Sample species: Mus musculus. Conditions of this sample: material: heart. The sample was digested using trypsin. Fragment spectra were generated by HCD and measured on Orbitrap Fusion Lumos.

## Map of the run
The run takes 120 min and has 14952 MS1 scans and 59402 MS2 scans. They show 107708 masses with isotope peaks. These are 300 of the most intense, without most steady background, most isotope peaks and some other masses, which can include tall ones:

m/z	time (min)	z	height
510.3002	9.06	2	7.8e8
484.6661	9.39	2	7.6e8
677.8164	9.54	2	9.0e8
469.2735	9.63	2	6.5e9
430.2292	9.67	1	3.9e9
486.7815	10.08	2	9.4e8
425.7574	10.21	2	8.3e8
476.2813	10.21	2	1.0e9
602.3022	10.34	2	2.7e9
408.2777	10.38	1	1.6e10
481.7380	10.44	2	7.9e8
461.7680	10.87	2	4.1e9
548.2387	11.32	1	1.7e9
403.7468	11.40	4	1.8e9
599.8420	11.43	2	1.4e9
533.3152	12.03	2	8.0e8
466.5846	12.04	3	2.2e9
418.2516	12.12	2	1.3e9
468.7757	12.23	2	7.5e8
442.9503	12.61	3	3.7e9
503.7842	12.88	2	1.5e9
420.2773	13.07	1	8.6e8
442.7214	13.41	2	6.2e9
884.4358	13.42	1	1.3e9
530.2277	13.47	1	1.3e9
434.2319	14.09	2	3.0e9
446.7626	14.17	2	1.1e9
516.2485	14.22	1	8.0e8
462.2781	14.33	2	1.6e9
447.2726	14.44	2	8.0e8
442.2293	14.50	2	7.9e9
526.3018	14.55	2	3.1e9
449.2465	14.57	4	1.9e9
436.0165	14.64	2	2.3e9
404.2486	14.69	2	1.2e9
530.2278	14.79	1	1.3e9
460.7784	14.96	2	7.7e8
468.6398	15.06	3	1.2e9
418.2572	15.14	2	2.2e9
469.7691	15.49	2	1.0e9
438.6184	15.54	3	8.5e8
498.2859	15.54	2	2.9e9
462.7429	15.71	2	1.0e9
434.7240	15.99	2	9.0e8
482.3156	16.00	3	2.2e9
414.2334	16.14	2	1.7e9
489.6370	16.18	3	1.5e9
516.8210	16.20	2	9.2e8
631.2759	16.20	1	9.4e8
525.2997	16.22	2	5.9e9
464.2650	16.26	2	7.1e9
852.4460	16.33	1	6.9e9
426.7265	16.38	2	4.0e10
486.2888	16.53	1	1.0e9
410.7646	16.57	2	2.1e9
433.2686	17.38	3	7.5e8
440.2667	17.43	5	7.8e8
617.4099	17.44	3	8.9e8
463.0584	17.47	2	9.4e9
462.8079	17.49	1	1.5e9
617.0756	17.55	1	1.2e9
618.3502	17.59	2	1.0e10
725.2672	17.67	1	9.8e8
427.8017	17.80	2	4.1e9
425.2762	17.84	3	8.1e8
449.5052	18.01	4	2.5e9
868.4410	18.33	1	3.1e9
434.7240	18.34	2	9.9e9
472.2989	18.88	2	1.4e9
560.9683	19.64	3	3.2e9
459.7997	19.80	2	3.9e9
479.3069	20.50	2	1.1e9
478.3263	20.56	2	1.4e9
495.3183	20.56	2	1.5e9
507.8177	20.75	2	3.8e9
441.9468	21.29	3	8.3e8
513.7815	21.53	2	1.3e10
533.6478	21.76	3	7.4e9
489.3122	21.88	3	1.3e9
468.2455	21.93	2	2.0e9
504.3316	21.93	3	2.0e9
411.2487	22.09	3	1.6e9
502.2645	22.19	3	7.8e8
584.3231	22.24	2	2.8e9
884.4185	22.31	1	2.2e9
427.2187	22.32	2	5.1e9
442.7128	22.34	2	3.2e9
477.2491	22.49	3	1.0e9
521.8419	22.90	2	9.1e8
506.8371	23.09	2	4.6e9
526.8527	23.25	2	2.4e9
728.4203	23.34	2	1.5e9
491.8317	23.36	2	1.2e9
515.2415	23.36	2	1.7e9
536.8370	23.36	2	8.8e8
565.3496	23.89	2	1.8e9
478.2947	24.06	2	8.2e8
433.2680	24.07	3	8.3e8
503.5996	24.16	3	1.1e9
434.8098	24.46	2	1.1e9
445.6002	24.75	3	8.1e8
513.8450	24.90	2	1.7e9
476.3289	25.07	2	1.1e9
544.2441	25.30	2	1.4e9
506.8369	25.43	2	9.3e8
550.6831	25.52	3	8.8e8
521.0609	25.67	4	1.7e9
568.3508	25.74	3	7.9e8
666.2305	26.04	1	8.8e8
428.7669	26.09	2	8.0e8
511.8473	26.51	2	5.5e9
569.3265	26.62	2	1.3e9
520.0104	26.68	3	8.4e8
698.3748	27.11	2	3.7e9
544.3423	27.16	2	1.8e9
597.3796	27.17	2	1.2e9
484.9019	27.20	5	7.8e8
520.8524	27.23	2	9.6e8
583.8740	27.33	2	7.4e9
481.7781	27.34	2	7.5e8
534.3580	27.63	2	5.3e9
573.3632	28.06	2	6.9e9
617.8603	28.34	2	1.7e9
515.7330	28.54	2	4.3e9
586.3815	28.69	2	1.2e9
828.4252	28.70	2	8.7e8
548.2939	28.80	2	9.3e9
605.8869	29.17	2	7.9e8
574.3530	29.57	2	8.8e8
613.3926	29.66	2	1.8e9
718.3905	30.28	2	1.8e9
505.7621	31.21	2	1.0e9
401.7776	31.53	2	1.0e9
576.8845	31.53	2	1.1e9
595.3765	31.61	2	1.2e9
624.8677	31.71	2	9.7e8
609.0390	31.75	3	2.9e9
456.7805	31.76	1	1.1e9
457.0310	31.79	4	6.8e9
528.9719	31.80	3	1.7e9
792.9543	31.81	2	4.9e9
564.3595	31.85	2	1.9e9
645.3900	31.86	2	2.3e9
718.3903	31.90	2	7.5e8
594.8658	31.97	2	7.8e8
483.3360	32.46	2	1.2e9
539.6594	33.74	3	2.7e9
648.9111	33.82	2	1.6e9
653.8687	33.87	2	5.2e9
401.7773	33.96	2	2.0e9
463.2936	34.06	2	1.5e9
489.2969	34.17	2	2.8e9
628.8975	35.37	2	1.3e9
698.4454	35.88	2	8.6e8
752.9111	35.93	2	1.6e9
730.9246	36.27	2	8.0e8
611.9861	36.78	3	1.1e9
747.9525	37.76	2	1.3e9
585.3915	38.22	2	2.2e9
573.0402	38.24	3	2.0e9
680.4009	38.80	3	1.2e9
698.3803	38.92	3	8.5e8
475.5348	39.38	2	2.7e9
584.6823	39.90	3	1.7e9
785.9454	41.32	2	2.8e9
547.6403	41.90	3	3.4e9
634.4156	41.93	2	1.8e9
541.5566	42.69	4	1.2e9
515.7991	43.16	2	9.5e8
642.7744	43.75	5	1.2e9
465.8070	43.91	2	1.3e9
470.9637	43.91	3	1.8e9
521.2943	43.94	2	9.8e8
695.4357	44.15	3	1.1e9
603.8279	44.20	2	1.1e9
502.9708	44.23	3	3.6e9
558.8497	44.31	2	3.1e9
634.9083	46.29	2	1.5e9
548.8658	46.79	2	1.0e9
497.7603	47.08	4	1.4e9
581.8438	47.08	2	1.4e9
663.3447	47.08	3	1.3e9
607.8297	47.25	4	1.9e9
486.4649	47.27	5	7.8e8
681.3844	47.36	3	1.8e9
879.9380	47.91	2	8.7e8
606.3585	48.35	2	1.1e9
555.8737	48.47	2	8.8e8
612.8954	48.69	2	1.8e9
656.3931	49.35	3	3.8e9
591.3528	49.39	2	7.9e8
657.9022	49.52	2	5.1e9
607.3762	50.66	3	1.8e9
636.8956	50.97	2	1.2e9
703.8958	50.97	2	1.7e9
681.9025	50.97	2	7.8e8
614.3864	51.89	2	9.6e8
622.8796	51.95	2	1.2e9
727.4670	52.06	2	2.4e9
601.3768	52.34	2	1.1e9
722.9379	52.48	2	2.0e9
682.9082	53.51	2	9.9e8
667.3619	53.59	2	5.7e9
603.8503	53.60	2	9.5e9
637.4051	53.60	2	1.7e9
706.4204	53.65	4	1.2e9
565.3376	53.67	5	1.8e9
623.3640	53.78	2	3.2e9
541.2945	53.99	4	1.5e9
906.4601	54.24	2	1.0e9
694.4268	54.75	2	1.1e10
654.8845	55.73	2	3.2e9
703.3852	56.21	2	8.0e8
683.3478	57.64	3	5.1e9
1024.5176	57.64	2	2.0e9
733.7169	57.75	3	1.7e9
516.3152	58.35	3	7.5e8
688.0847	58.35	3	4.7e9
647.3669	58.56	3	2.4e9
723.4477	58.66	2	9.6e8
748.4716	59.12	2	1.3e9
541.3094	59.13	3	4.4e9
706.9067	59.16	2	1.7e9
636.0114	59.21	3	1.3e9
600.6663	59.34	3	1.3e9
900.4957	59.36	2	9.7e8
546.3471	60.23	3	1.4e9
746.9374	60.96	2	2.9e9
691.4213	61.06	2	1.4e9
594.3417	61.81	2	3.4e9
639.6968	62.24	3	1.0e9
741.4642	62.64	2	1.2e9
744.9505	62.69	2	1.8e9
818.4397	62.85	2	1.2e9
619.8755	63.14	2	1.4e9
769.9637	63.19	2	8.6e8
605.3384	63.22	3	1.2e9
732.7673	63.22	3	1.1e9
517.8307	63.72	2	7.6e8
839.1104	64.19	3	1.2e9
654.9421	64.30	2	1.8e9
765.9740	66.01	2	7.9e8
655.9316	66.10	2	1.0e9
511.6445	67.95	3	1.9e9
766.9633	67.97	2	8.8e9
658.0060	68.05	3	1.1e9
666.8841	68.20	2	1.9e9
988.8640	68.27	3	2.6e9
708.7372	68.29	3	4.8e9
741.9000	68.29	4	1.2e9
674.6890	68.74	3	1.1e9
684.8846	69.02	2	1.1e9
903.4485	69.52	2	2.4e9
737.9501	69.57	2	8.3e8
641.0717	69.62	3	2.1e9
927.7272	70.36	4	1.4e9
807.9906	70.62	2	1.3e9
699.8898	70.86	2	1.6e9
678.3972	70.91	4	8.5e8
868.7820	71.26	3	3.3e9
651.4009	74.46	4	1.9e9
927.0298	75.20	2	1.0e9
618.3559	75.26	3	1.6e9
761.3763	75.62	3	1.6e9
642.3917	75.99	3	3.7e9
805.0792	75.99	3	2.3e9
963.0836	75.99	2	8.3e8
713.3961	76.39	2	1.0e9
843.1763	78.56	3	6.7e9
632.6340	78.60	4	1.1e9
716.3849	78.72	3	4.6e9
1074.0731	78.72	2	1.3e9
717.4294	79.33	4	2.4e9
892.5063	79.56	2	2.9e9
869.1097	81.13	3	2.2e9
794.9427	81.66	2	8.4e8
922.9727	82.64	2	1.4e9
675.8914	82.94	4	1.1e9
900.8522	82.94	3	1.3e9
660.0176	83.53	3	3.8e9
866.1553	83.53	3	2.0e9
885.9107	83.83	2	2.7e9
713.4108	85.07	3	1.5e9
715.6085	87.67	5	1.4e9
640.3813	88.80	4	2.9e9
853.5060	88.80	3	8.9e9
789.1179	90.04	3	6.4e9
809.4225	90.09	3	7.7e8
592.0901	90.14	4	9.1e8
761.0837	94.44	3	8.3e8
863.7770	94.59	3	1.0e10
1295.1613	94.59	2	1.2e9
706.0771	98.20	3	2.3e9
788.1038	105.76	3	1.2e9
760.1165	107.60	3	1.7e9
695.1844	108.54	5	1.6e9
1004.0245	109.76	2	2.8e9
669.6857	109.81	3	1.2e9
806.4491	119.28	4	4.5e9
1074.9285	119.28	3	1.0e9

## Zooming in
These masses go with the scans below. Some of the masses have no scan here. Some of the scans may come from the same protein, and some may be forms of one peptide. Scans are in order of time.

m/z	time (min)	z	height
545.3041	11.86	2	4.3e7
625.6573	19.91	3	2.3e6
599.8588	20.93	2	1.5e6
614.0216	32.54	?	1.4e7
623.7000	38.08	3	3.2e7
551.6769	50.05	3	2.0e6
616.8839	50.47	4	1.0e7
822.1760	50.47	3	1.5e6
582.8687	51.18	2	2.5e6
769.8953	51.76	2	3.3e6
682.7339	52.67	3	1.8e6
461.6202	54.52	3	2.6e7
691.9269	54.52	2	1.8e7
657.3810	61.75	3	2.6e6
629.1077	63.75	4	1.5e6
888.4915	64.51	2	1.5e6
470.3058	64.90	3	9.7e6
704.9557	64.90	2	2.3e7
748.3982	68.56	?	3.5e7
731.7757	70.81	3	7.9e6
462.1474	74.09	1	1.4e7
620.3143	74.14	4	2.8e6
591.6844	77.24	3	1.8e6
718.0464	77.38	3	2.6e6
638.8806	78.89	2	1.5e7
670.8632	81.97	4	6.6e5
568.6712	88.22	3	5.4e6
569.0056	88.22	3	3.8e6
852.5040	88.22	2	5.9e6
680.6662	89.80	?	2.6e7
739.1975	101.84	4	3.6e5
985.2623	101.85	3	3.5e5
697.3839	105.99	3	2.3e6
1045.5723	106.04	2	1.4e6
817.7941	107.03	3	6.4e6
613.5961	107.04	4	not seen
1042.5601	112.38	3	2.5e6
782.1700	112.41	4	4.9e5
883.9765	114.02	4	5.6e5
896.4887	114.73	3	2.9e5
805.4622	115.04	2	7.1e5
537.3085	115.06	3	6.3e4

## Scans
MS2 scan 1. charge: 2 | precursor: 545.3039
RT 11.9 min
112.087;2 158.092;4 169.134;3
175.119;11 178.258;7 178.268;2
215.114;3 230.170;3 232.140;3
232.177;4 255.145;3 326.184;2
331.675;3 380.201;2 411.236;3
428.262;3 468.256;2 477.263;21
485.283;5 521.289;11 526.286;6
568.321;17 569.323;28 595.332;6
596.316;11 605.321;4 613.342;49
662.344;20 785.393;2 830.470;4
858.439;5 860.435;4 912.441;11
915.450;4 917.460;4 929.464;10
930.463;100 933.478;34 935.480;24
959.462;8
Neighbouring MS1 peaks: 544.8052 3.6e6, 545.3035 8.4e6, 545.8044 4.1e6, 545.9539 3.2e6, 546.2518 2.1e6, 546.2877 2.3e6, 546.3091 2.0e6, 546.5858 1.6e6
Proposed peptide: [+304.2071]-GDQGPVGR (prob. 0.99)
Source protein: Collagen alpha-2(I) chain (Col1a2, Q01149)
Marked peaks:
y6 613.342
b2 477.263
b4 662.344
y1 175.119
y6-NH3 596.316
y5 485.283
b3 605.321
y1-NH3 158.092
y2-NH3 215.114
y4-NH3 411.236
y4 428.262
y2 232.140
Imm-R-NH3 112.087
y5-NH3 468.256

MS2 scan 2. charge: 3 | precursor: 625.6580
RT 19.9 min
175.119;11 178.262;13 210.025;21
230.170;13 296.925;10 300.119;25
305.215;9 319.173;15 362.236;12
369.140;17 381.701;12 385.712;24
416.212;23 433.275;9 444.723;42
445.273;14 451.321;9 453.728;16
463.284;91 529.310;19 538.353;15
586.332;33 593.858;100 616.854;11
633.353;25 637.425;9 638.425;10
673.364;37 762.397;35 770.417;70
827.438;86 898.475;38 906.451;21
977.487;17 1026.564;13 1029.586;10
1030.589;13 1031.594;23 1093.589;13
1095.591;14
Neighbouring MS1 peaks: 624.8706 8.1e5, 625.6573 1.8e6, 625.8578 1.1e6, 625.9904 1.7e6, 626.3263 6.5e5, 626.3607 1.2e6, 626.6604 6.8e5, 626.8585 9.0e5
Proposed peptide: [+304.2071]-GTP[+15.9949]GESGAAGPSGPIGSR (prob. 0.75); other (prob. 0.25)
Source protein: Collagen alpha-2(I) chain (Col1a2, Q01149), if the peptide is right
Marked peaks:
b2 463.284
y9 827.438
y8 770.417
y10 898.475
y7 673.364
b5 762.397
y6 586.332
b4 633.353
internal P[+15.9949]GE 300.119
y8 2+ 385.712
b7 906.451
y5 529.310
b8 977.487
y3 319.173
b2-H2O 445.273
b1 362.236
y1 175.119
tag ion 305.215

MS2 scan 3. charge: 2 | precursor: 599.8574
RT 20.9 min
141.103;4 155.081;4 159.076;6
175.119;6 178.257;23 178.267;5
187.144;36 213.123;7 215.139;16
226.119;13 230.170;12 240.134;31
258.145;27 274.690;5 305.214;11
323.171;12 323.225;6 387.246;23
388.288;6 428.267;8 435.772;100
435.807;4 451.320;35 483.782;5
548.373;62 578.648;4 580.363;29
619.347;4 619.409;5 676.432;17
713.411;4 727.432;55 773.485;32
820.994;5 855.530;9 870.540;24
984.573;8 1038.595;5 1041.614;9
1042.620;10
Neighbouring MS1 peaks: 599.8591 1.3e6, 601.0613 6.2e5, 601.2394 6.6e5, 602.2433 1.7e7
Proposed peptide: SAVAPPGAPK[+304.2071] (prob. 0.99)
Source protein: Eukaryotic peptide chain release factor GTP-binding subunit ERF3A (Gspt1, Q8R050)
Marked peaks:
y6 2+ 435.772
y2 548.373
y1 451.320
y5 773.485
b3-H2O 240.134
b3 258.145
y6 870.540
y5 2+ 387.246
y4 676.432
internal PGA 226.119
internal APPG 323.171
tag ion 305.214
b2 159.076
y3 619.409
internal PG 155.081

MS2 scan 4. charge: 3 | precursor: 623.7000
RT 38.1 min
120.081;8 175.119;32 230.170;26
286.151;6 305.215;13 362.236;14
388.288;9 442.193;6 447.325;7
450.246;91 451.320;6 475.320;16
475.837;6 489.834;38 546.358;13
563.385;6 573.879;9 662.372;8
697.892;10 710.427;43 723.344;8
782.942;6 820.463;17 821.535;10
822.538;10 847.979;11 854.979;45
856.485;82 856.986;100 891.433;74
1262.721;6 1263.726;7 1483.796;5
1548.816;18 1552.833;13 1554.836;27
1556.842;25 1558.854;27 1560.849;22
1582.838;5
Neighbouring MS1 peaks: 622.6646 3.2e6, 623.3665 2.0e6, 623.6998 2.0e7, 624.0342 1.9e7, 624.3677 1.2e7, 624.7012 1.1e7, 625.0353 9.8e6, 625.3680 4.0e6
Proposed peptide: [+304.2071]-GIAK[+304.2071]PASADFQR (prob. 0.99)
Source protein: Immunoglobulin-binding protein 1 (Igbp1, Q61249)
Marked peaks:
y3 450.246
y8 891.433
b9 2+ 710.427
b4 2+ 489.834
y1 175.119
b2 475.320
b1 362.236
b3 546.358
tag ion 305.215
y10 2+ 697.892
b6 2+ 573.879
Imm-F 120.081
y6 723.344
y9 2+ 662.372
a2 447.325
internal PASAD 442.193
y2-NH3 286.151

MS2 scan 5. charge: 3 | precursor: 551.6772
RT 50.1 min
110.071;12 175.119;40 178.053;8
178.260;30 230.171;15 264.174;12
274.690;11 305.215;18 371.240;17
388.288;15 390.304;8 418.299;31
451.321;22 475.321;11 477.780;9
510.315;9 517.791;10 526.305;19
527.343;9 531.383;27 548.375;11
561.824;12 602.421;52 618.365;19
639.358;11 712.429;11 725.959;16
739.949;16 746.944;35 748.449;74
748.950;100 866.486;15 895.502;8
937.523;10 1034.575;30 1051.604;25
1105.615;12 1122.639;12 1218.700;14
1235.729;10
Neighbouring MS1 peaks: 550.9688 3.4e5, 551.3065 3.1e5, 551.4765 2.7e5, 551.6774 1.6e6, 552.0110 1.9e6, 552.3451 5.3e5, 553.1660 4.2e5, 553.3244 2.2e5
Proposed peptide: [+304.2071]-IIAPANLERPVR (prob. 0.99)
Source protein: Abl interactor 2 (Abi2, P62484)
Marked peaks:
b3 602.421
y1 175.119
b1 418.299
y9-NH3 1034.575
b2 531.383
y9 1051.604
y11 2+ 618.365
y9 2+ 526.305
tag ion 305.215
y3 371.240
b11 2+ 739.949
y7-NH3 866.486
y11-NH3 1218.700
y10 2+ 561.824
y10-NH3 1105.615
y4 2+ 264.174
y10 1122.639
y5-NH3 639.358
y9-NH3 2+ 517.791
y11 1235.729
y8-NH3 937.523
y4 527.343
y8 2+ 477.780
y4-NH3 510.315
a1 390.304

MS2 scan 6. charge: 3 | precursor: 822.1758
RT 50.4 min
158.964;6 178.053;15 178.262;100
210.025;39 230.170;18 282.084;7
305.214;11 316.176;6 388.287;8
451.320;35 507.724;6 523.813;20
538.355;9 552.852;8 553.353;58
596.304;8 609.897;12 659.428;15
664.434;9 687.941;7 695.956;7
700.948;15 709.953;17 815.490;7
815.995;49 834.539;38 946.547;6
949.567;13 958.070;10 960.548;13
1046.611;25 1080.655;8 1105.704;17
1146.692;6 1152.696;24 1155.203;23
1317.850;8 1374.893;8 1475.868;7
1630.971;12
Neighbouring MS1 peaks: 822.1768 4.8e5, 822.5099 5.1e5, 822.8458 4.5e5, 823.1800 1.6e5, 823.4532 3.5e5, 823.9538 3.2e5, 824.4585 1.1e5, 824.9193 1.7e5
Proposed peptide: [+304.2071]-RK[+304.2071]PDIVTPN[+0.9840]GLNVK[+304.2071] (prob. 0.99)
Source protein: Glycogen [starch] synthase, muscle (Gys1, Q9Z1E4)
Marked peaks:
b4 2+ 553.353
b9 2+ 815.995
y5 834.539
y1 451.320
y7 1046.611
y7 2+ 523.813
b4 1105.704
b7 2+ 709.953
b6 2+ 659.428
b7-H2O 2+ 700.948
y6 949.567
b5 2+ 609.897
b9 1630.971
tag ion 305.214
b12 2+ 958.070
y3 664.434
internal PN[+0.9840]GLNV 596.304
b6 1317.850

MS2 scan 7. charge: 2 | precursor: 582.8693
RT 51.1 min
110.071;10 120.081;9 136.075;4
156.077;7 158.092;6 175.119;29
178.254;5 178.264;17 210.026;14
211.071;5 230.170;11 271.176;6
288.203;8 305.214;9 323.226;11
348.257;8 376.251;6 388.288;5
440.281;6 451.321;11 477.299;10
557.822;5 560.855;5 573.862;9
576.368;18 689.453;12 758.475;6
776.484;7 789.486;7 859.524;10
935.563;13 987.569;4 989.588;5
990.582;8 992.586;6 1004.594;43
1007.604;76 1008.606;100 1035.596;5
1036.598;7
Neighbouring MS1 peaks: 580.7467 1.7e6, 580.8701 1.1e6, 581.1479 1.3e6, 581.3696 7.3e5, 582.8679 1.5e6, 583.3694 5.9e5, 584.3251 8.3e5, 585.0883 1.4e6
Proposed peptide: [+304.2071]-ATVLSTLR (prob. 0.99)
Source protein: Putative GTP-binding protein 6 (Gtpbp6, Q3U6U5)
Marked peaks:
y1 175.119
b3 576.368
b4 689.453
b6-H2O 859.524
b2 477.299
tag ion 305.214
prec-H2O 2+ 573.862
a1 348.257
y2 288.203
b5 776.484
y7 789.486
y1-NH3 158.092
b5-H2O 758.475
b1 376.251
y2-NH3 271.176

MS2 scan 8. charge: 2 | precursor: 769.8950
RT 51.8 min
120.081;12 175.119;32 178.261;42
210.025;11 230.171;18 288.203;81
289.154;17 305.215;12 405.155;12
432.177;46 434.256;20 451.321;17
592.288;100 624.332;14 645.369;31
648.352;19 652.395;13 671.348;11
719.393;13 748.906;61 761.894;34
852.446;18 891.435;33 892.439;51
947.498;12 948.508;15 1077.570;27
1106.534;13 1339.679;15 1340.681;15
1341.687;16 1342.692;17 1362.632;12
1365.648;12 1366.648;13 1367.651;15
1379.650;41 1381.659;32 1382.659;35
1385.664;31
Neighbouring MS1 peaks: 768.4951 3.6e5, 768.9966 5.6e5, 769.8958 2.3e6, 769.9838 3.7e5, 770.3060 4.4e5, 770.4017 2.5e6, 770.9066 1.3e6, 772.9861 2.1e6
Proposed peptide: [+304.2071]-EVDALDGLC[+57.0215]SR (prob. 0.99)
Source protein: 5-taurinomethyluridine-[tRNA] synthase subunit MTO1, mitochondrial (Mto1, Q923Z3)
Marked peaks:
y5 592.288
y8 891.435
y1 175.119
b1 434.256
b3 648.352
b4 719.393
b6 947.498
y3-NH3 405.155
tag ion 305.215

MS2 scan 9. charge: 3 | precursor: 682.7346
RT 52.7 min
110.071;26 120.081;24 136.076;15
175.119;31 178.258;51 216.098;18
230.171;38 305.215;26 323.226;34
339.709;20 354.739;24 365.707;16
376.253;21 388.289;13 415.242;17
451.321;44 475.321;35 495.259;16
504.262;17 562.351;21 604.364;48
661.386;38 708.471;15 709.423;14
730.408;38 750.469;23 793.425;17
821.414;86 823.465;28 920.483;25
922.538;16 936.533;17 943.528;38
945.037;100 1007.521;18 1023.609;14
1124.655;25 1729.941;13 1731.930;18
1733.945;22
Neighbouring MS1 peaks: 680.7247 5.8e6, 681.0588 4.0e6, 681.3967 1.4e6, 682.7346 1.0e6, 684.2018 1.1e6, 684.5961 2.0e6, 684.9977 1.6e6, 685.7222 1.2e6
Proposed peptide: [+304.2071]-GVTFNVTTVDTK[+304.2071]R (prob. 0.99)
Source protein: Chloride intracellular channel protein 1 (Clic1, Q9Z1Q5)
Marked peaks:
y1 175.119
b5 823.465
tag ion 305.215
y7 1124.655
Imm-F 120.081
y3 2+ 354.739
b3 562.351
b12 2+ 936.533
b6 922.538
y3 708.471
y6 1023.609
b4 709.423

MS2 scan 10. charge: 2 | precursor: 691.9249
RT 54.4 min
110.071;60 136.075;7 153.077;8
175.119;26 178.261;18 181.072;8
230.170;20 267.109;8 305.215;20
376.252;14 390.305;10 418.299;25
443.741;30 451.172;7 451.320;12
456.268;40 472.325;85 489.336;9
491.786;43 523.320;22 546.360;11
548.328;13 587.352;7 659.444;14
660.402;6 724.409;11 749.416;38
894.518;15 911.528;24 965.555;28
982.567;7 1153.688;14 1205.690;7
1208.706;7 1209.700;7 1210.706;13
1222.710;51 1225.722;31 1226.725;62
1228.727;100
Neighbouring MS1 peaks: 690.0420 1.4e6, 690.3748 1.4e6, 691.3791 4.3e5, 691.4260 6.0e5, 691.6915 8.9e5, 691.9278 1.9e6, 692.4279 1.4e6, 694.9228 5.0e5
Proposed peptide: [+304.2071]-LAGLHDAILR (prob. 0.99)
Source protein: Iron-sulfur clusters transporter ABCB7, mitochondrial (Abcb7, Q61102)
Marked peaks:
y4 472.325
Imm-H 110.071
b7 2+ 491.786
b6 2+ 456.268
y9 965.555
y1 175.119
b1 418.299
b6 911.528
tag ion 305.215
y8 894.518
b4 659.444
b8 2+ 548.328
y6 724.409
b3 546.360
a1 390.305
b2 489.336
b7 982.567
y5 587.352

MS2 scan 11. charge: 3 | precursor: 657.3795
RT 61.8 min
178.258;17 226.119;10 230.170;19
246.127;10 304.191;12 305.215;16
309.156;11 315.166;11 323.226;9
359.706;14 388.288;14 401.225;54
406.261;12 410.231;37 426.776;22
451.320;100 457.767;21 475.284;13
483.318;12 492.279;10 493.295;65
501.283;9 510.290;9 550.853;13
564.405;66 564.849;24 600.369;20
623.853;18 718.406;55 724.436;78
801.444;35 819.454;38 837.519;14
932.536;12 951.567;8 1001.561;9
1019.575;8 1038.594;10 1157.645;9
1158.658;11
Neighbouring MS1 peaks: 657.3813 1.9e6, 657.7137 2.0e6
Proposed peptide: [+304.2071]-TSPQTLSNLC[+57.0215]LK[+304.2071] (prob. 0.99)
Source protein: Protein argonaute-3 (Ago3, Q8CJF9) (or a close relative)
Marked peaks:
y1 451.320
y3 724.436
y2 564.405
b2 493.295
b4 718.406
b5 819.454
b5-H2O 801.444
tag ion 305.215
y4 837.519
b2-H2O 475.284
b6 932.536
b1 406.261
internal LSN 315.166
y6 1038.594
internal PQ 226.119
b7-H2O 1001.561
y5 951.567
b7 1019.575

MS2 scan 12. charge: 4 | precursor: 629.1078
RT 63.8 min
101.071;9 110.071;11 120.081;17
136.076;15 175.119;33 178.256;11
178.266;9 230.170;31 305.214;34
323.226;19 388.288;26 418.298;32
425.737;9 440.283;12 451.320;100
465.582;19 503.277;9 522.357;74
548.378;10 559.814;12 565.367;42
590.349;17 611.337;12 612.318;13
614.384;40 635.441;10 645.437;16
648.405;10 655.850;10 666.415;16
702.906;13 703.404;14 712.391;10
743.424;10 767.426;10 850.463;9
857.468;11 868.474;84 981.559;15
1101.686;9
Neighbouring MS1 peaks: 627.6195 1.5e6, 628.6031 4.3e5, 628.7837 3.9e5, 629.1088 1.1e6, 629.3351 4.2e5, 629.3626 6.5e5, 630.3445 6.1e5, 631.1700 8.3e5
Proposed peptide: [+304.2071]-LFTSDLQDK[+304.2071]NEYK[+304.2071] (prob. 0.99)
Source protein: Nucleoporin Nup37 (Nup37, Q9CWU9)
Marked peaks:
y1 451.320
b5 868.474
b2 565.367
y2 614.384
tag ion 305.214
b1 418.298
Imm-F 120.081
b3 666.415
Imm-Y 136.076
b6 981.559
y6 2+ 13C 703.404
y6 2+ 702.906
y4 857.468
b3-H2O 648.405
y3 743.424
Imm-Q 101.071
b5-H2O 850.463

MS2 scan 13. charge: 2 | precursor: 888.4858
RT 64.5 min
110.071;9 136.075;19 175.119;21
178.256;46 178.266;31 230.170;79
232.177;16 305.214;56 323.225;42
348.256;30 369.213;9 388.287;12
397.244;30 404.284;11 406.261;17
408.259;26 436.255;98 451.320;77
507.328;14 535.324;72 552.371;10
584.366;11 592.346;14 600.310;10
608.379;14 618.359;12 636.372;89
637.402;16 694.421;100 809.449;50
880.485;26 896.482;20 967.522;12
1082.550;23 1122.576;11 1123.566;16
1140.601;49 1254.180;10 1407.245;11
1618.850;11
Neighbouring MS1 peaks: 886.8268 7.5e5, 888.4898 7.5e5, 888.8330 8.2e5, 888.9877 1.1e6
Proposed peptide: [+304.2071]-MVTPYAN[+0.9840]GWK[+304.2071] (prob. 0.99)
Source protein: RNA binding protein fox-1 homolog 2 (Rbfox2, Q8BP71)
Marked peaks:
y3 694.421
b1 436.255
b3 636.372
y1 451.320
b2 535.324
tag ion 305.214
y4 809.449
y7 1140.601
a1 408.259
y5 880.485
b7 1082.550
b5 896.482
Imm-Y 136.075
y2 637.402
y7-NH3 1123.566
a3 608.379
a2 507.328
b3-H2O 618.359
b6 967.522

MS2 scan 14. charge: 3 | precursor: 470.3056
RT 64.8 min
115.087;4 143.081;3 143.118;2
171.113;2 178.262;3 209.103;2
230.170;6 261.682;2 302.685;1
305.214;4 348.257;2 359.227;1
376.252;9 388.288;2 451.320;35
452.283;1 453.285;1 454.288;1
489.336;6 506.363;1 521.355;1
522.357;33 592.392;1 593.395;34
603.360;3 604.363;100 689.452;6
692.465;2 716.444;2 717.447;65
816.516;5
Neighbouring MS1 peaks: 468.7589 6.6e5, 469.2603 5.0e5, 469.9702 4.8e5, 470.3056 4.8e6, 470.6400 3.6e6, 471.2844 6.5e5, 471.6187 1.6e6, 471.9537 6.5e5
Proposed peptide: [+304.2071]-ALDLVAAK[+304.2071] (prob. 0.99)
Source protein: 26S proteasome non-ATPase regulatory subunit 3 (Psmd3, P14685)
Marked peaks:
b3 604.363
b4 717.447
y1 451.320
y3 593.395
y2 522.357
b1 376.252
b2 489.336
a4 689.452
b5 816.516
tag ion 305.214
internal AA-CO 115.087
internal AA 143.081
y4 692.465
y2 2+ 261.682
a1 348.257
internal VA 171.113
internal VA-CO 143.118

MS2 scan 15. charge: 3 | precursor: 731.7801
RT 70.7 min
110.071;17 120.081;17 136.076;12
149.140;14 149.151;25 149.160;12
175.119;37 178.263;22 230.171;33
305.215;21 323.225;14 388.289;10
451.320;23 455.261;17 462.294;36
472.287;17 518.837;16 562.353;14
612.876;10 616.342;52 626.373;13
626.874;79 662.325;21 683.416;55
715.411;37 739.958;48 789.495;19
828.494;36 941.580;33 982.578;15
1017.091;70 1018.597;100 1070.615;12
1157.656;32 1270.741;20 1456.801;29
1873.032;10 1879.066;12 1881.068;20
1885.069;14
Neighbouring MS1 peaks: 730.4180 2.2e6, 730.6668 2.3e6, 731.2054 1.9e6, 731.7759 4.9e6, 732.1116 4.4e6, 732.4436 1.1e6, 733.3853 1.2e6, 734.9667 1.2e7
Proposed peptide: [+304.2071]-K[+304.2071]GEISELLVGSPSIR (prob. 0.90)
Source protein: BSD domain-containing protein 1 (Bsdc1, Q80Y55)
Marked peaks:
b6 2+ 626.874
b7 2+ 683.416
y6 616.342
b8 2+ 739.958
y1 175.119
y7 715.411
y8 828.494
b3 2+ 462.294
y9 941.580
y11 1157.656
y14 1456.801
tag ion 305.215
y12 1270.741
b9 2+ 789.495
y4-NH3 455.261
y4 472.287
b4 2+ 518.837
b5 2+ 562.353
y10 1070.615

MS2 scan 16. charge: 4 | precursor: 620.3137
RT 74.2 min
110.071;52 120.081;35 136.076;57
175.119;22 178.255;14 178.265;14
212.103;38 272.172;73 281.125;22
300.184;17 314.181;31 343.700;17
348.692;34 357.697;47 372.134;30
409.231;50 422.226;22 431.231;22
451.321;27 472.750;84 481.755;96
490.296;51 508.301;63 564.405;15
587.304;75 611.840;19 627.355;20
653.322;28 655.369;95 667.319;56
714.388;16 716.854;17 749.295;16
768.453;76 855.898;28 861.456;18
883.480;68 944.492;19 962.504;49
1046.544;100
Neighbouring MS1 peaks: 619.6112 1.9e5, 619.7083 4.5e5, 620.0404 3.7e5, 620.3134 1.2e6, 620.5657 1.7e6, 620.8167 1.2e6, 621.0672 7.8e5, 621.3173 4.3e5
Proposed peptide: [+304.2071]-ANHSFTPNC[+57.0215]VYDLFVHPR (prob. 0.99)
Source protein: Histone-lysine N-methyltransferase SETD7 (Setd7, Q8VHL1)
Marked peaks:
y8 1046.544
b6 2+ 481.755
y5 655.369
b6-H2O 2+ 472.750
y6 768.453
b8 2+ 587.304
y2 272.172
y7 883.480
y4 508.301
Imm-Y 136.076
b9 2+ 667.319
Imm-H 110.071
b2 490.296
y3 409.231
b6 962.504
b4 2+ 357.697
internal PN 212.103
Imm-F 120.081
b4-H2O 2+ 348.692
b3 2+ 314.181
internal PNC[+57.0215] 372.134
b12 2+ 855.898
y10 2+ 653.322
b5 2+ 431.231
y1 175.119
b5-H2O 2+ 422.226
b3 627.355
b6-H2O 944.492
b5 861.456
b10 2+ 716.854
b4 714.388
internal PNC[+57.0215]VYD 749.295

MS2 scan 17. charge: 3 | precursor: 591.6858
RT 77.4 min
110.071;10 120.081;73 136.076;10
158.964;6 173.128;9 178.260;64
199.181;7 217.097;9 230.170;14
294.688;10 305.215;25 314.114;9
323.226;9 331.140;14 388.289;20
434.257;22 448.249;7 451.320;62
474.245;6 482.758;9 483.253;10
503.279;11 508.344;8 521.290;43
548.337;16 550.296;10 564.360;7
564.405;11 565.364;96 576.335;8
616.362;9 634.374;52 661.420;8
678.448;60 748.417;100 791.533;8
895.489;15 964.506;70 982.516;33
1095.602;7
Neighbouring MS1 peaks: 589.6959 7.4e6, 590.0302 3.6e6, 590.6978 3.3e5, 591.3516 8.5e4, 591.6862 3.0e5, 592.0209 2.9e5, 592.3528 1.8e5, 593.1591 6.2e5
Proposed peptide: [+304.2071]-ESINFSILNK[+304.2071] (prob. 0.99)
Source protein: 5-taurinomethyluridine-[tRNA] synthase subunit MTO1, mitochondrial (Mto1, Q923Z3)
Marked peaks:
b4 748.417
y2 565.364
Imm-F 120.081
b6-H2O 964.506
y1 451.320
y3 678.448
b3 634.374
b2 521.290
b6 982.516
tag ion 305.215
b1 434.257
y2-NH3 548.337
b5 895.489
b2-H2O 503.279
b3-H2O 616.362
y3-NH3 661.420
y4 791.533
b7 1095.602

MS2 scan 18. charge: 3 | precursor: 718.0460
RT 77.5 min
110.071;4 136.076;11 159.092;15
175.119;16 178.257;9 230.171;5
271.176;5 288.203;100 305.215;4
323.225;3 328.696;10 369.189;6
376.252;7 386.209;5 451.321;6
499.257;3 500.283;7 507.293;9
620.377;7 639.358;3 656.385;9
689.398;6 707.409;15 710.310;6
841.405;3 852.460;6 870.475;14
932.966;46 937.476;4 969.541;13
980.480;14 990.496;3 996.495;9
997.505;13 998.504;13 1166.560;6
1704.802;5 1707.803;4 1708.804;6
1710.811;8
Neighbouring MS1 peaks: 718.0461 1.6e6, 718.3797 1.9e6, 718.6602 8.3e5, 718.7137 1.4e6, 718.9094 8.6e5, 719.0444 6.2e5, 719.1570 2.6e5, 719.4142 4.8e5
Proposed peptide: [+304.2071]-AMLSYVWPEDRPDLR (prob. 0.99)
Source protein: Iron-sulfur clusters transporter ABCB7, mitochondrial (Abcb7, Q61102)
Marked peaks:
y2 288.203
b13 2+ 932.966
y1 175.119
Imm-W 159.092
b4 707.409
b5 870.475
y8-NH3 980.480
b6 969.541
y8 13C 998.504
y8 997.505
Imm-Y 136.076
y5 2+ 328.696
y5 656.385
b2 507.293
b3 620.377
y4 500.283
b1 376.252
internal DRP 369.189
b4-H2O 689.398
b5-H2O 852.460
y9-NH3 1166.560
internal PEDRPD 710.310
y2-NH3 271.176
y6 2+ 386.209
tag ion 305.215
y5-NH3 639.358
y8 2+ 499.257

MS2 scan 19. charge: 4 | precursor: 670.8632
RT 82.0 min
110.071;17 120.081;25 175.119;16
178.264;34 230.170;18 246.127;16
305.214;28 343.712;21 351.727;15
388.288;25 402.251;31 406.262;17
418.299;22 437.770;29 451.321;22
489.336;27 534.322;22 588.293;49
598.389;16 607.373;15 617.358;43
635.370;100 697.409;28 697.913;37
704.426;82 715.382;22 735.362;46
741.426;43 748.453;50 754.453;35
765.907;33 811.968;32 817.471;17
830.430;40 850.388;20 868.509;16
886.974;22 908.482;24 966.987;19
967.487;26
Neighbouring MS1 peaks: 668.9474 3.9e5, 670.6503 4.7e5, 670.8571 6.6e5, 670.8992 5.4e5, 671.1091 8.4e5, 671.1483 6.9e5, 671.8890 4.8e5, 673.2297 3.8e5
Proposed peptide: [+304.2071]-TAGTIC[+57.0215]LETFK[+304.2071]DFPQMGR (prob. 0.90)
Source protein: Eukaryotic peptide chain release factor GTP-binding subunit ERF3A (Gspt1, Q8R050) (or a close relative)
Marked peaks:
b4 635.370
b5 748.453
y5 588.293
y6 735.362
b4-H2O 617.358
y11 2+ 830.430
y10 2+ 765.907
tag ion 305.214
y13 2+ 13C 967.487
Imm-F 120.081
b6 908.482
y9 2+ 715.382
y12 2+ 886.974
b3 534.322
y7 850.388
y13 2+ 966.987
b1 406.262
y1 175.119
y4 2+ 246.127
a4 607.373

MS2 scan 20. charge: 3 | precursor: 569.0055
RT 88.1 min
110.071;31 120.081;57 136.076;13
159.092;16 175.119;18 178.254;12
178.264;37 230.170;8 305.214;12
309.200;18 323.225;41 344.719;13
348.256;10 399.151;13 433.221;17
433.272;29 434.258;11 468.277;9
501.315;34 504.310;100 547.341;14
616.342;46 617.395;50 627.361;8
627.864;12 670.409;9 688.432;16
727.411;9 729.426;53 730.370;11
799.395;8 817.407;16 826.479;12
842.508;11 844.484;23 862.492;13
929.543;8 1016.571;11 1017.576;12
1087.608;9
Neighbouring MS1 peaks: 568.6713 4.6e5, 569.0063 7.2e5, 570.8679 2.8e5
Proposed peptide: [+304.2071]-QALASSILDQVVR picked at isotope +1 (prob. 0.99)
Source protein: Large ribosomal subunit protein mL65 (Mrps30, Q9D0G0)
Marked peaks:
b2 504.310
y6 729.426
b3 617.395
y5 616.342
y4 501.315
b1 433.272
b6-H2O 844.484
y1 175.119
b4 688.432
b6 862.492
tag ion 305.214
y12-H2O 2+ 13C 627.864
y9 13C 1017.576
y9 1016.571
y7 842.508
y10 1087.608
y12-H2O 2+ 627.361
y8 929.543

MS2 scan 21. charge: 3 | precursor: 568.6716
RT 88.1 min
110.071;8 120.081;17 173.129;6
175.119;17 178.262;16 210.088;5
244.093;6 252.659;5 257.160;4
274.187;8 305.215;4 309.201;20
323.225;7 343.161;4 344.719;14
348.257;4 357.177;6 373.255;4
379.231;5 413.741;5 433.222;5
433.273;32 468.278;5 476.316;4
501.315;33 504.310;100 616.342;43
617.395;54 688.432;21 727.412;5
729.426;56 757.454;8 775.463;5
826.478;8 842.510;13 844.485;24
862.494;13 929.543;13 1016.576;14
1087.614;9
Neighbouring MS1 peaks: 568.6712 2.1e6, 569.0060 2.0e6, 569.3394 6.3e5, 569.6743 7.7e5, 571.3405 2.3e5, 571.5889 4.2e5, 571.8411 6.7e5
Proposed peptide: [+304.2071]-QALASSILDQVVR (prob. 0.99)
Source protein: Large ribosomal subunit protein mL65 (Mrps30, Q9D0G0)
Marked peaks:
b2 504.310
y6 729.426
b3 617.395
y5 616.342
y4 501.315
b1 433.273
b6-H2O 844.485
b4 688.432
y1 175.119
y9 1016.576
y8 929.543
b6 862.494
y7 842.510
y10 1087.614
b5-H2O 757.454
y2 274.187
internal LDQ 357.177
internal DQ 244.093
b5 775.463
tag ion 305.215
y2-NH3 257.160
internal DQV 343.161
a2 476.316
y3 373.255

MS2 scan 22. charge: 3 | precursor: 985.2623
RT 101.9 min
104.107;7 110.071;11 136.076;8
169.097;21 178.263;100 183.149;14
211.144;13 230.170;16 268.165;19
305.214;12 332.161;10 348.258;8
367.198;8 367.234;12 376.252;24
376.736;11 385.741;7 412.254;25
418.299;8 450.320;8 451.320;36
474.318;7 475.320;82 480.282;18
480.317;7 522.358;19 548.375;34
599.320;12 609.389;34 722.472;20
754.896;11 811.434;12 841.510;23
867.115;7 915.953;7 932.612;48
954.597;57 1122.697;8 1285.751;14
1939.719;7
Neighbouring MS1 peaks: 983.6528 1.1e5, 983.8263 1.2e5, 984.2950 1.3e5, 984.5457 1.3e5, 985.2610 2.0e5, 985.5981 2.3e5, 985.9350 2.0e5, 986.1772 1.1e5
Proposed peptide: [+304.2071]-AVPPTAIPAYPGIVLQEPIISAK[+304.2071] (prob. 0.99)
Source protein: a variant or close relative of RNA binding protein fox-1 homolog 2 (Rbfox2, Q8BP71)
Marked peaks:
b2 475.320
b7 954.597
y6 932.612
y1 451.320
y3 609.389
b1 376.252
b6 841.510
internal PA 169.097
y4 722.472
internal PGI 268.165
y2 522.358
internal PPTAI 480.282
internal IP-CO 183.149
b10 1285.751
internal IP 211.144
tag ion 305.214
internal PGIV 367.234
internal PAYPGI 599.320
internal PAY 332.161
a1 348.258
Imm-Y 136.076
internal PPTA 367.198
internal PGIVL 480.317

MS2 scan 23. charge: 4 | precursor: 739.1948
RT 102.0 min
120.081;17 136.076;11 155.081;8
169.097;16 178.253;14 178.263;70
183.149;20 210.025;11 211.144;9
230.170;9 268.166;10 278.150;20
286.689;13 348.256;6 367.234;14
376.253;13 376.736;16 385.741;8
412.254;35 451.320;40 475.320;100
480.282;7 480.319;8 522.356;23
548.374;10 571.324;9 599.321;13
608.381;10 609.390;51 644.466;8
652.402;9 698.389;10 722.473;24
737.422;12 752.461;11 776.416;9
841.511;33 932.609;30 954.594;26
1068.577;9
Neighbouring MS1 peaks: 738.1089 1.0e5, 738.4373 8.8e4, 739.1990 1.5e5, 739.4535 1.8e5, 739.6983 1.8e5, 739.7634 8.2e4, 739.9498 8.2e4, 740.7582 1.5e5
The same neutral mass as scan 22, in a different charge state and at about the same time. Shared peaks include scan 22's b2, b6, b7, y1, y2, y3, y4 and y6.
Proposed peptide: [+304.2071]-AVPPTAIPAYPGIVLQEPIISAK[+304.2071] (prob. 0.90)
Source protein: a variant or close relative of RNA binding protein fox-1 homolog 2 (Rbfox2, Q8BP71)
Marked peaks:
b2 475.320
y3 609.390
y1 451.320
b6 841.511
y6 932.609
b7 954.594
y4 722.473
y2 522.356
internal IP-CO 183.149
internal PA 169.097
internal PGIV 367.234
b1 376.253
internal PAYPGI 599.321
b5-H2O 752.461
Imm-Y 136.076
internal PGI 268.166
internal PGIVLQ 608.381
internal IP 211.144
internal PG 155.081
internal PGIVL 480.319
internal PPTAI 480.282
a1 348.256

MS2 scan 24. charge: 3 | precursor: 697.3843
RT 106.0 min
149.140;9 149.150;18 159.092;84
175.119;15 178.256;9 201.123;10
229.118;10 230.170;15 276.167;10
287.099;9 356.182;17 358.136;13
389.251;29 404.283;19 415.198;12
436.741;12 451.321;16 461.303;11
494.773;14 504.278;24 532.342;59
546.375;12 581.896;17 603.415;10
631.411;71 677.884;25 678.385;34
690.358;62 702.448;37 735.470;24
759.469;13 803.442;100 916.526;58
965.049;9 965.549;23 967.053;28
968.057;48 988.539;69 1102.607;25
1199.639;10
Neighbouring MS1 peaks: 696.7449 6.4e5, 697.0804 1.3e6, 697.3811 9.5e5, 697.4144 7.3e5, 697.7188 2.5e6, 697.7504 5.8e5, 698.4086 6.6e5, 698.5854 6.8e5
Proposed peptide: [+304.2071]-VGAVAGNDWIIWDITR (prob. 0.99)
Source protein: Nucleoporin Nup37 (Nup37, Q9CWU9)
Marked peaks:
y6 803.442
Imm-W 159.092
b4 631.411
b8 988.539
y5 690.358
b3 532.342
y7 916.526
b5 702.448
y3 389.251
y8 1102.607
y4 504.278
b1 404.283
y1 175.119
internal AGND 358.136
b6 759.469
internal DWI 415.198
b2 461.303
y2 276.167
internal DI-CO 201.123
a4 603.415
internal DI 229.118
internal GND 287.099

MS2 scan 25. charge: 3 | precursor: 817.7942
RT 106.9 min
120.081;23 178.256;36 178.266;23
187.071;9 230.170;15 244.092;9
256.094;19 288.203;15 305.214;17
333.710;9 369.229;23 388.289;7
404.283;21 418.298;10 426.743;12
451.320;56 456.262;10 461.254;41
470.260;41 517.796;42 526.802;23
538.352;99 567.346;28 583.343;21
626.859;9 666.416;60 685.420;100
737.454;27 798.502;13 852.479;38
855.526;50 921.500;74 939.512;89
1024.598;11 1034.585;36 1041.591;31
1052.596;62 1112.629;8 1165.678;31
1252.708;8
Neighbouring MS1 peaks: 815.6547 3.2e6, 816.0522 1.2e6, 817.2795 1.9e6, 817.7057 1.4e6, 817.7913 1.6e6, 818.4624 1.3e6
Proposed peptide: [+304.2071]-VYVADSLISSAGEGLFSK[+304.2071] (prob. 0.99)
Source protein: Histone-lysine N-methyltransferase SETD7 (Setd7, Q8VHL1)
Marked peaks:
y3 685.420
y2 538.352
b6 939.512
b6-H2O 921.500
b7 1052.596
b3 666.416
y1 451.320
y5 855.526
b5 852.479
b7-H2O 1034.585
y7 1041.591
b8 1165.678
b2 567.346
b4 737.454
Imm-F 120.081
b1 404.283
tag ion 305.214
y4 798.502
a7 1024.598
internal GEG 244.092
internal AD 187.071
b9 1252.708
y8 1112.629

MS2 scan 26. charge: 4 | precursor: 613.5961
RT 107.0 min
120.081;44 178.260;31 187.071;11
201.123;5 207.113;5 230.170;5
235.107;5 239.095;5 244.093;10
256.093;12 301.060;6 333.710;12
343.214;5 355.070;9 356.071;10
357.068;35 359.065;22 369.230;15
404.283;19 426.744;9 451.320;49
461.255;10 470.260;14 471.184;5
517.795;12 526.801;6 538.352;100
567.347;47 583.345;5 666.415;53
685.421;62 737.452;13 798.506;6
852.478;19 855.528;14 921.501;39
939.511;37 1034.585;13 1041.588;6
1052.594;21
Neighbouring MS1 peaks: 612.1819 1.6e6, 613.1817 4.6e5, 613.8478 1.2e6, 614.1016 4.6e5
The same neutral mass as scan 25, in a different charge state and at about the same time. The peaks in common include scan 25's b6, b7, y1, y2, y3, y4, y5 and y7.
Proposed peptide: [+304.2071]-VYVADSLISSAGEGLFSK[+304.2071] (prob. 0.99)
Source protein: Histone-lysine N-methyltransferase SETD7 (Setd7, Q8VHL1)
Marked peaks:
y2 538.352
y3 685.421
b3 666.415
y1 451.320
b2 567.347
Imm-F 120.081
b6-H2O 921.501
b6 939.511
b7 1052.594
b5 852.478
b1 404.283
y5 855.528
b7-H2O 1034.585
b4 737.452
internal AD 187.071
internal GEG 244.093
y4 798.506
y7 1041.588
y3 2+ 343.214
internal SL 201.123
internal FS 235.107
internal FS-CO 207.113

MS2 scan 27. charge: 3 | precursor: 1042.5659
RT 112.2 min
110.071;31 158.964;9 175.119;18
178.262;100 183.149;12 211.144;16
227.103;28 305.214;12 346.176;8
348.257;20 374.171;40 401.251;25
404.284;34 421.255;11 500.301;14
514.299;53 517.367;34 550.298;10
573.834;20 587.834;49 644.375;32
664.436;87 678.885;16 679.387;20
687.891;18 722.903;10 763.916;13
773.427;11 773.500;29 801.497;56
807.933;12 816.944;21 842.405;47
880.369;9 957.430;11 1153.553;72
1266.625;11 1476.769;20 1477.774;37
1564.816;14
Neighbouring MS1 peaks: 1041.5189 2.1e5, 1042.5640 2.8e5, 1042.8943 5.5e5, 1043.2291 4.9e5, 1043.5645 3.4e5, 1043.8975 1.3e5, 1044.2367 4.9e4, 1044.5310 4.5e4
Proposed peptide: [+304.2071]-VIFHPEFLSSTSPLLPVDYEEFVR (prob. 0.90)
Source protein: Glycogen [starch] synthase, muscle (Gys1, Q9Z1E4)
Marked peaks:
b3 664.436
y9 1153.553
b4 801.497
b6 2+ 514.299
b7 2+ 587.834
y6 842.405
internal PEF 374.171
b1 404.284
b2 517.367
b8 2+ 644.375
Imm-H 110.071
a4 773.500
internal PE 227.103
b4 2+ 401.251
b9-H2O 2+ 13C 679.387
y12 1476.769
b9 2+ 687.891
y1 175.119
internal PL 211.144
b9-H2O 2+ 678.885
internal PL-CO 183.149
tag ion 305.214
y3 421.255
y7 957.430
y4 550.298

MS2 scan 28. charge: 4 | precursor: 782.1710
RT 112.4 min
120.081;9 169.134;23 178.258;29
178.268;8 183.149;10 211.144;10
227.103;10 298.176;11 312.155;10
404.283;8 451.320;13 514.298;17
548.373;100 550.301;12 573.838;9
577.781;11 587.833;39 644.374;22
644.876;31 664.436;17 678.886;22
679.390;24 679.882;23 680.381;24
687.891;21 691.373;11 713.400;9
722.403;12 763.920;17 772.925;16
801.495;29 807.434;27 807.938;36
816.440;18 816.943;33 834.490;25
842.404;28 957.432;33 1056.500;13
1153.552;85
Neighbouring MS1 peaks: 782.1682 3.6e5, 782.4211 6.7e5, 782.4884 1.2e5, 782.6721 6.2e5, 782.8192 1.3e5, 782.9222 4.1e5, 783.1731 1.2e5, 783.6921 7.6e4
Same neutral mass as scan 27, in a different charge state and at about the same time. Recurring here: that scan's b6 2+, b7 2+, b8 2+, b9 2+, y4, y6, y7 and y9.
Proposed peptide: [+304.2071]-VIFHPEFLSSTSPLLPVDYEEFVR (prob. 0.99)
Source protein: Glycogen [starch] synthase, muscle (Gys1, Q9Z1E4)
Marked peaks:
y9 1153.552
b7 2+ 587.833
y7 957.432
b12-H2O 2+ 13C 816.943
b8 2+ 13C 644.876
b4 801.495
y6 842.404
b9-H2O 2+ 13C 679.390
b8 2+ 644.374
b9-H2O 2+ 678.886
b9 2+ 687.891
b12-H2O 2+ 816.440
b6 2+ 514.298
b3 664.436
b11-H2O 2+ 772.925
y8 1056.500
b10-H2O 2+ 722.403
y4 550.301
internal SPL 298.176
internal PL-CO 183.149
internal PL 211.144
internal PVD 312.155
internal PE 227.103
Imm-F 120.081
b1 404.283

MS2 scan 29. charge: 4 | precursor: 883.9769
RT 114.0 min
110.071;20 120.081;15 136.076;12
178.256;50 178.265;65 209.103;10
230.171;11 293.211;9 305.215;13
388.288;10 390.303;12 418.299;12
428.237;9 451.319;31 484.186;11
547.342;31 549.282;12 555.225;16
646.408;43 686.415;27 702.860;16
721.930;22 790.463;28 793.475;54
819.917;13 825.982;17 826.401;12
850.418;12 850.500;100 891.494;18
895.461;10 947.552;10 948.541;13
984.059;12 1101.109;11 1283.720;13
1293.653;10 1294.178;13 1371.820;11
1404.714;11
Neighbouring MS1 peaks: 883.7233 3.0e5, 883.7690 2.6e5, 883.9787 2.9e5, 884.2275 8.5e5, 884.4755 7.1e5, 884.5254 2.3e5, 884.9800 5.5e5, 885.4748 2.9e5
Proposed peptide: [+304.2071]-IEVFGPPC[+57.0215]EAYALMAHAMEEVK[+304.2071]K[+304.2071] (prob. 0.99)
Source protein: KH domain-containing, RNA-binding, signal transduction-associated protein 1 (Khdrbs1, Q60749)
Marked peaks:
b5 850.500
b4 793.475
b3 646.408
y1 451.319
b2 547.342
y8 2+ 790.463
y6 2+ 686.415
y7 2+ 721.930
Imm-H 110.071
y10 2+ 891.494
y9 2+ 825.982
internal PPC[+57.0215]EA 555.225
Imm-F 120.081
tag ion 305.215
a1 390.303
b1 418.299
Imm-Y 136.076
b10 1404.714
y6 1371.820
internal PPC[+57.0215]E 484.186
internal AH 209.103
b6 947.552

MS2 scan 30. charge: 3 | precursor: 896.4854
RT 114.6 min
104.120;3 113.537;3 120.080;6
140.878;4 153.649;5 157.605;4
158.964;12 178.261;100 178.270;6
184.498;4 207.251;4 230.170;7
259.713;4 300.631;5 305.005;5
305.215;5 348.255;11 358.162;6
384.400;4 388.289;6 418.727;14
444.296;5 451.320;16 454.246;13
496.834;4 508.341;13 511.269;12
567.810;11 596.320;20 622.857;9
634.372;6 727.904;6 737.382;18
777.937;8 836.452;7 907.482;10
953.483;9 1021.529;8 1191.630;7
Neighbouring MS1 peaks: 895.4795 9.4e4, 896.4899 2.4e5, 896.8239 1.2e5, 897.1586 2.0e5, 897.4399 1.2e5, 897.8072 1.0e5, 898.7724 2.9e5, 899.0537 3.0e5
Proposed peptide: [+304.2071]-GPYDVANLGLLFGLSENDGK[+304.2071] (prob. 0.90)
Source protein: Ribonuclease P protein subunit p30 (Rpp30, O88796)
Marked peaks:
b4 737.382
y1 451.320
y2 508.341
b6 907.482
y6 953.483
b7 1021.529
b5 836.452
b9 1191.630
Imm-F 120.080
tag ion 305.215

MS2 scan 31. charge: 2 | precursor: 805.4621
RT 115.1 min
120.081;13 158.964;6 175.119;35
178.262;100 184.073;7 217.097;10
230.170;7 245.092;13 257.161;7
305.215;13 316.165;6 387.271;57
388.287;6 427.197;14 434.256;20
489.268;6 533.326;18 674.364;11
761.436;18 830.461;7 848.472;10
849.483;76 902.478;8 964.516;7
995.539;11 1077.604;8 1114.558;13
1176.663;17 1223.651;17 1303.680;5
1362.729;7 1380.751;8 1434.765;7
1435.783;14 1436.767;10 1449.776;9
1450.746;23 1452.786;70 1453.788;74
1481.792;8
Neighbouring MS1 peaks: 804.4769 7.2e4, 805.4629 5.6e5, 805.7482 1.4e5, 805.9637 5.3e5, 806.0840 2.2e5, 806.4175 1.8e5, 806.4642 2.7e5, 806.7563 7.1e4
Proposed peptide: [+304.2071]-EVLDSFLDLVR (prob. 0.99)
Source protein: Amino acid transporter (Slc1a5, Q5U647)
Marked peaks:
y7 849.483
y3 387.271
y1 175.119
b1 434.256
b2 533.326
b4 761.436
b8 1223.651
y10 1176.663
Imm-F 120.081
tag ion 305.215
b6 995.539
b5 848.472
y9 1077.604
y2-NH3 257.161
b5-H2O 830.461
y8 964.516
internal FLDL 489.268

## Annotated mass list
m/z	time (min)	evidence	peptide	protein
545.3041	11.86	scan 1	[+304.2071]-GDQGPVGR	Col1a2
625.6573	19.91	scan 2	[+304.2071]-GTP[+15.9949]GESGAAGPSGPIGSR (uncertain)	Col1a2, if the peptide is right
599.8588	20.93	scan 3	SAVAPPGAPK[+304.2071]	Gspt1
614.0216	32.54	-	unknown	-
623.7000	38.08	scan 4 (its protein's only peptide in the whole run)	[+304.2071]-GIAK[+304.2071]PASADFQR	Igbp1 (rests on one peptide)
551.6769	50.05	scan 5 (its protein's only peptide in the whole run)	[+304.2071]-IIAPANLERPVR	Abi2 (rests on one peptide)
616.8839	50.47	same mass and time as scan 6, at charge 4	[+304.2071]-RK[+304.2071]PDIVTPN[+0.9840]GLNVK[+304.2071]	Gys1
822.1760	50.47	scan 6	[+304.2071]-RK[+304.2071]PDIVTPN[+0.9840]GLNVK[+304.2071]	Gys1
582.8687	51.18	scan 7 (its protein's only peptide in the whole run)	[+304.2071]-ATVLSTLR	Gtpbp6 (rests on one peptide)
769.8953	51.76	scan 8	[+304.2071]-EVDALDGLC[+57.0215]SR	Mto1
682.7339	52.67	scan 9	[+304.2071]-GVTFNVTTVDTK[+304.2071]R	Clic1
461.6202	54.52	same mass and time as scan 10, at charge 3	[+304.2071]-LAGLHDAILR	Abcb7
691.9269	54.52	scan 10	[+304.2071]-LAGLHDAILR	Abcb7
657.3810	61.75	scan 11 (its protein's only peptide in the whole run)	[+304.2071]-TSPQTLSNLC[+57.0215]LK[+304.2071]	Ago3 (or a close relative) (rests on one peptide)
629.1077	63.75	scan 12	[+304.2071]-LFTSDLQDK[+304.2071]NEYK[+304.2071]	Nup37
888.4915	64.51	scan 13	[+304.2071]-MVTPYAN[+0.9840]GWK[+304.2071]	Rbfox2
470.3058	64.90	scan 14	[+304.2071]-ALDLVAAK[+304.2071]	Psmd3
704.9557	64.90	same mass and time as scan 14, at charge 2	[+304.2071]-ALDLVAAK[+304.2071]	Psmd3
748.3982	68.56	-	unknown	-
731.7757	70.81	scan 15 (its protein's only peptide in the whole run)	[+304.2071]-K[+304.2071]GEISELLVGSPSIR	Bsdc1 (rests on one peptide)
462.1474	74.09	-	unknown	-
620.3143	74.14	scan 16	[+304.2071]-ANHSFTPNC[+57.0215]VYDLFVHPR	Setd7
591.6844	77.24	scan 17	[+304.2071]-ESINFSILNK[+304.2071]	Mto1
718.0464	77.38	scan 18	[+304.2071]-AMLSYVWPEDRPDLR	Abcb7
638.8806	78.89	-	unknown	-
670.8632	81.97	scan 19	[+304.2071]-TAGTIC[+57.0215]LETFK[+304.2071]DFPQMGR	Gspt1 (or a close relative)
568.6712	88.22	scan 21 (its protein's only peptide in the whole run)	[+304.2071]-QALASSILDQVVR	Mrps30 (rests on one peptide)
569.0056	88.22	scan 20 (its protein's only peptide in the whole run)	[+304.2071]-QALASSILDQVVR picked at isotope +1	Mrps30 (rests on one peptide)
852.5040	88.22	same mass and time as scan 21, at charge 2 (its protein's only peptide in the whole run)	[+304.2071]-QALASSILDQVVR	Mrps30 (rests on one peptide)
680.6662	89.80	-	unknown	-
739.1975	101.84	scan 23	[+304.2071]-AVPPTAIPAYPGIVLQEPIISAK[+304.2071]	a variant or close relative of Rbfox2
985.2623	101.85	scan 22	[+304.2071]-AVPPTAIPAYPGIVLQEPIISAK[+304.2071]	a variant or close relative of Rbfox2
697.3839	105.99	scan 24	[+304.2071]-VGAVAGNDWIIWDITR	Nup37
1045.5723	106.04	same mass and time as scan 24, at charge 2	[+304.2071]-VGAVAGNDWIIWDITR	Nup37
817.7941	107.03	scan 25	[+304.2071]-VYVADSLISSAGEGLFSK[+304.2071]	Setd7
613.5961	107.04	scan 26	[+304.2071]-VYVADSLISSAGEGLFSK[+304.2071]	Setd7
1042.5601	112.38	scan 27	[+304.2071]-VIFHPEFLSSTSPLLPVDYEEFVR	Gys1
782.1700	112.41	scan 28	[+304.2071]-VIFHPEFLSSTSPLLPVDYEEFVR	Gys1
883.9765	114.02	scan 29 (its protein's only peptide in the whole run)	[+304.2071]-IEVFGPPC[+57.0215]EAYALMAHAMEEVK[+304.2071]K[+304.2071]	Khdrbs1 (rests on one peptide)
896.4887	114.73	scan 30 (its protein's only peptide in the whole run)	[+304.2071]-GPYDVANLGLLFGLSENDGK[+304.2071]	Rpp30 (rests on one peptide)
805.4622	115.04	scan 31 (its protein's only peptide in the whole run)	[+304.2071]-EVLDSFLDLVR	Slc1a5 (rests on one peptide)
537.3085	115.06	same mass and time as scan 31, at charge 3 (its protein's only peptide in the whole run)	[+304.2071]-EVLDSFLDLVR	Slc1a5 (rests on one peptide)

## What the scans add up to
- Scans 3 and 19: 2 peptides of Eukaryotic peptide chain release factor GTP-binding subunit ERF3A (Gspt1, Q8R050). These scans cover residues 199-208 and 596-613 of its 636 residues. 1 of the peptides could also come from a close relative.
- Scans 6, 27 and 28: 2 peptides of Glycogen [starch] synthase, muscle (Gys1, Q9Z1E4). These scans cover residues 272-285 and 475-498 of its 738 residues.
- Scans 8 and 17: 2 peptides of 5-taurinomethyluridine-[tRNA] synthase subunit MTO1, mitochondrial (Mto1, Q923Z3). These scans cover residues 91-101 and 245-254 of its 669 residues.
- Scans 10 and 18: 2 peptides of Iron-sulfur clusters transporter ABCB7, mitochondrial (Abcb7, Q61102). These scans cover residues 123-137 and 584-593 of its 752 residues.
- Scans 12 and 24: 2 peptides of Nucleoporin Nup37 (Nup37, Q9CWU9). These scans cover residues 106-118 and 224-239 of its 326 residues.
- Scans 13, 22 and 23: 2 peptides of RNA binding protein fox-1 homolog 2 (Rbfox2, Q8BP71) or of its close relatives.
- Scans 16, 25 and 26: 2 peptides of Histone-lysine N-methyltransferase SETD7 (Setd7, Q8VHL1). These scans cover residues 216-233 and 295-312 of its 366 residues.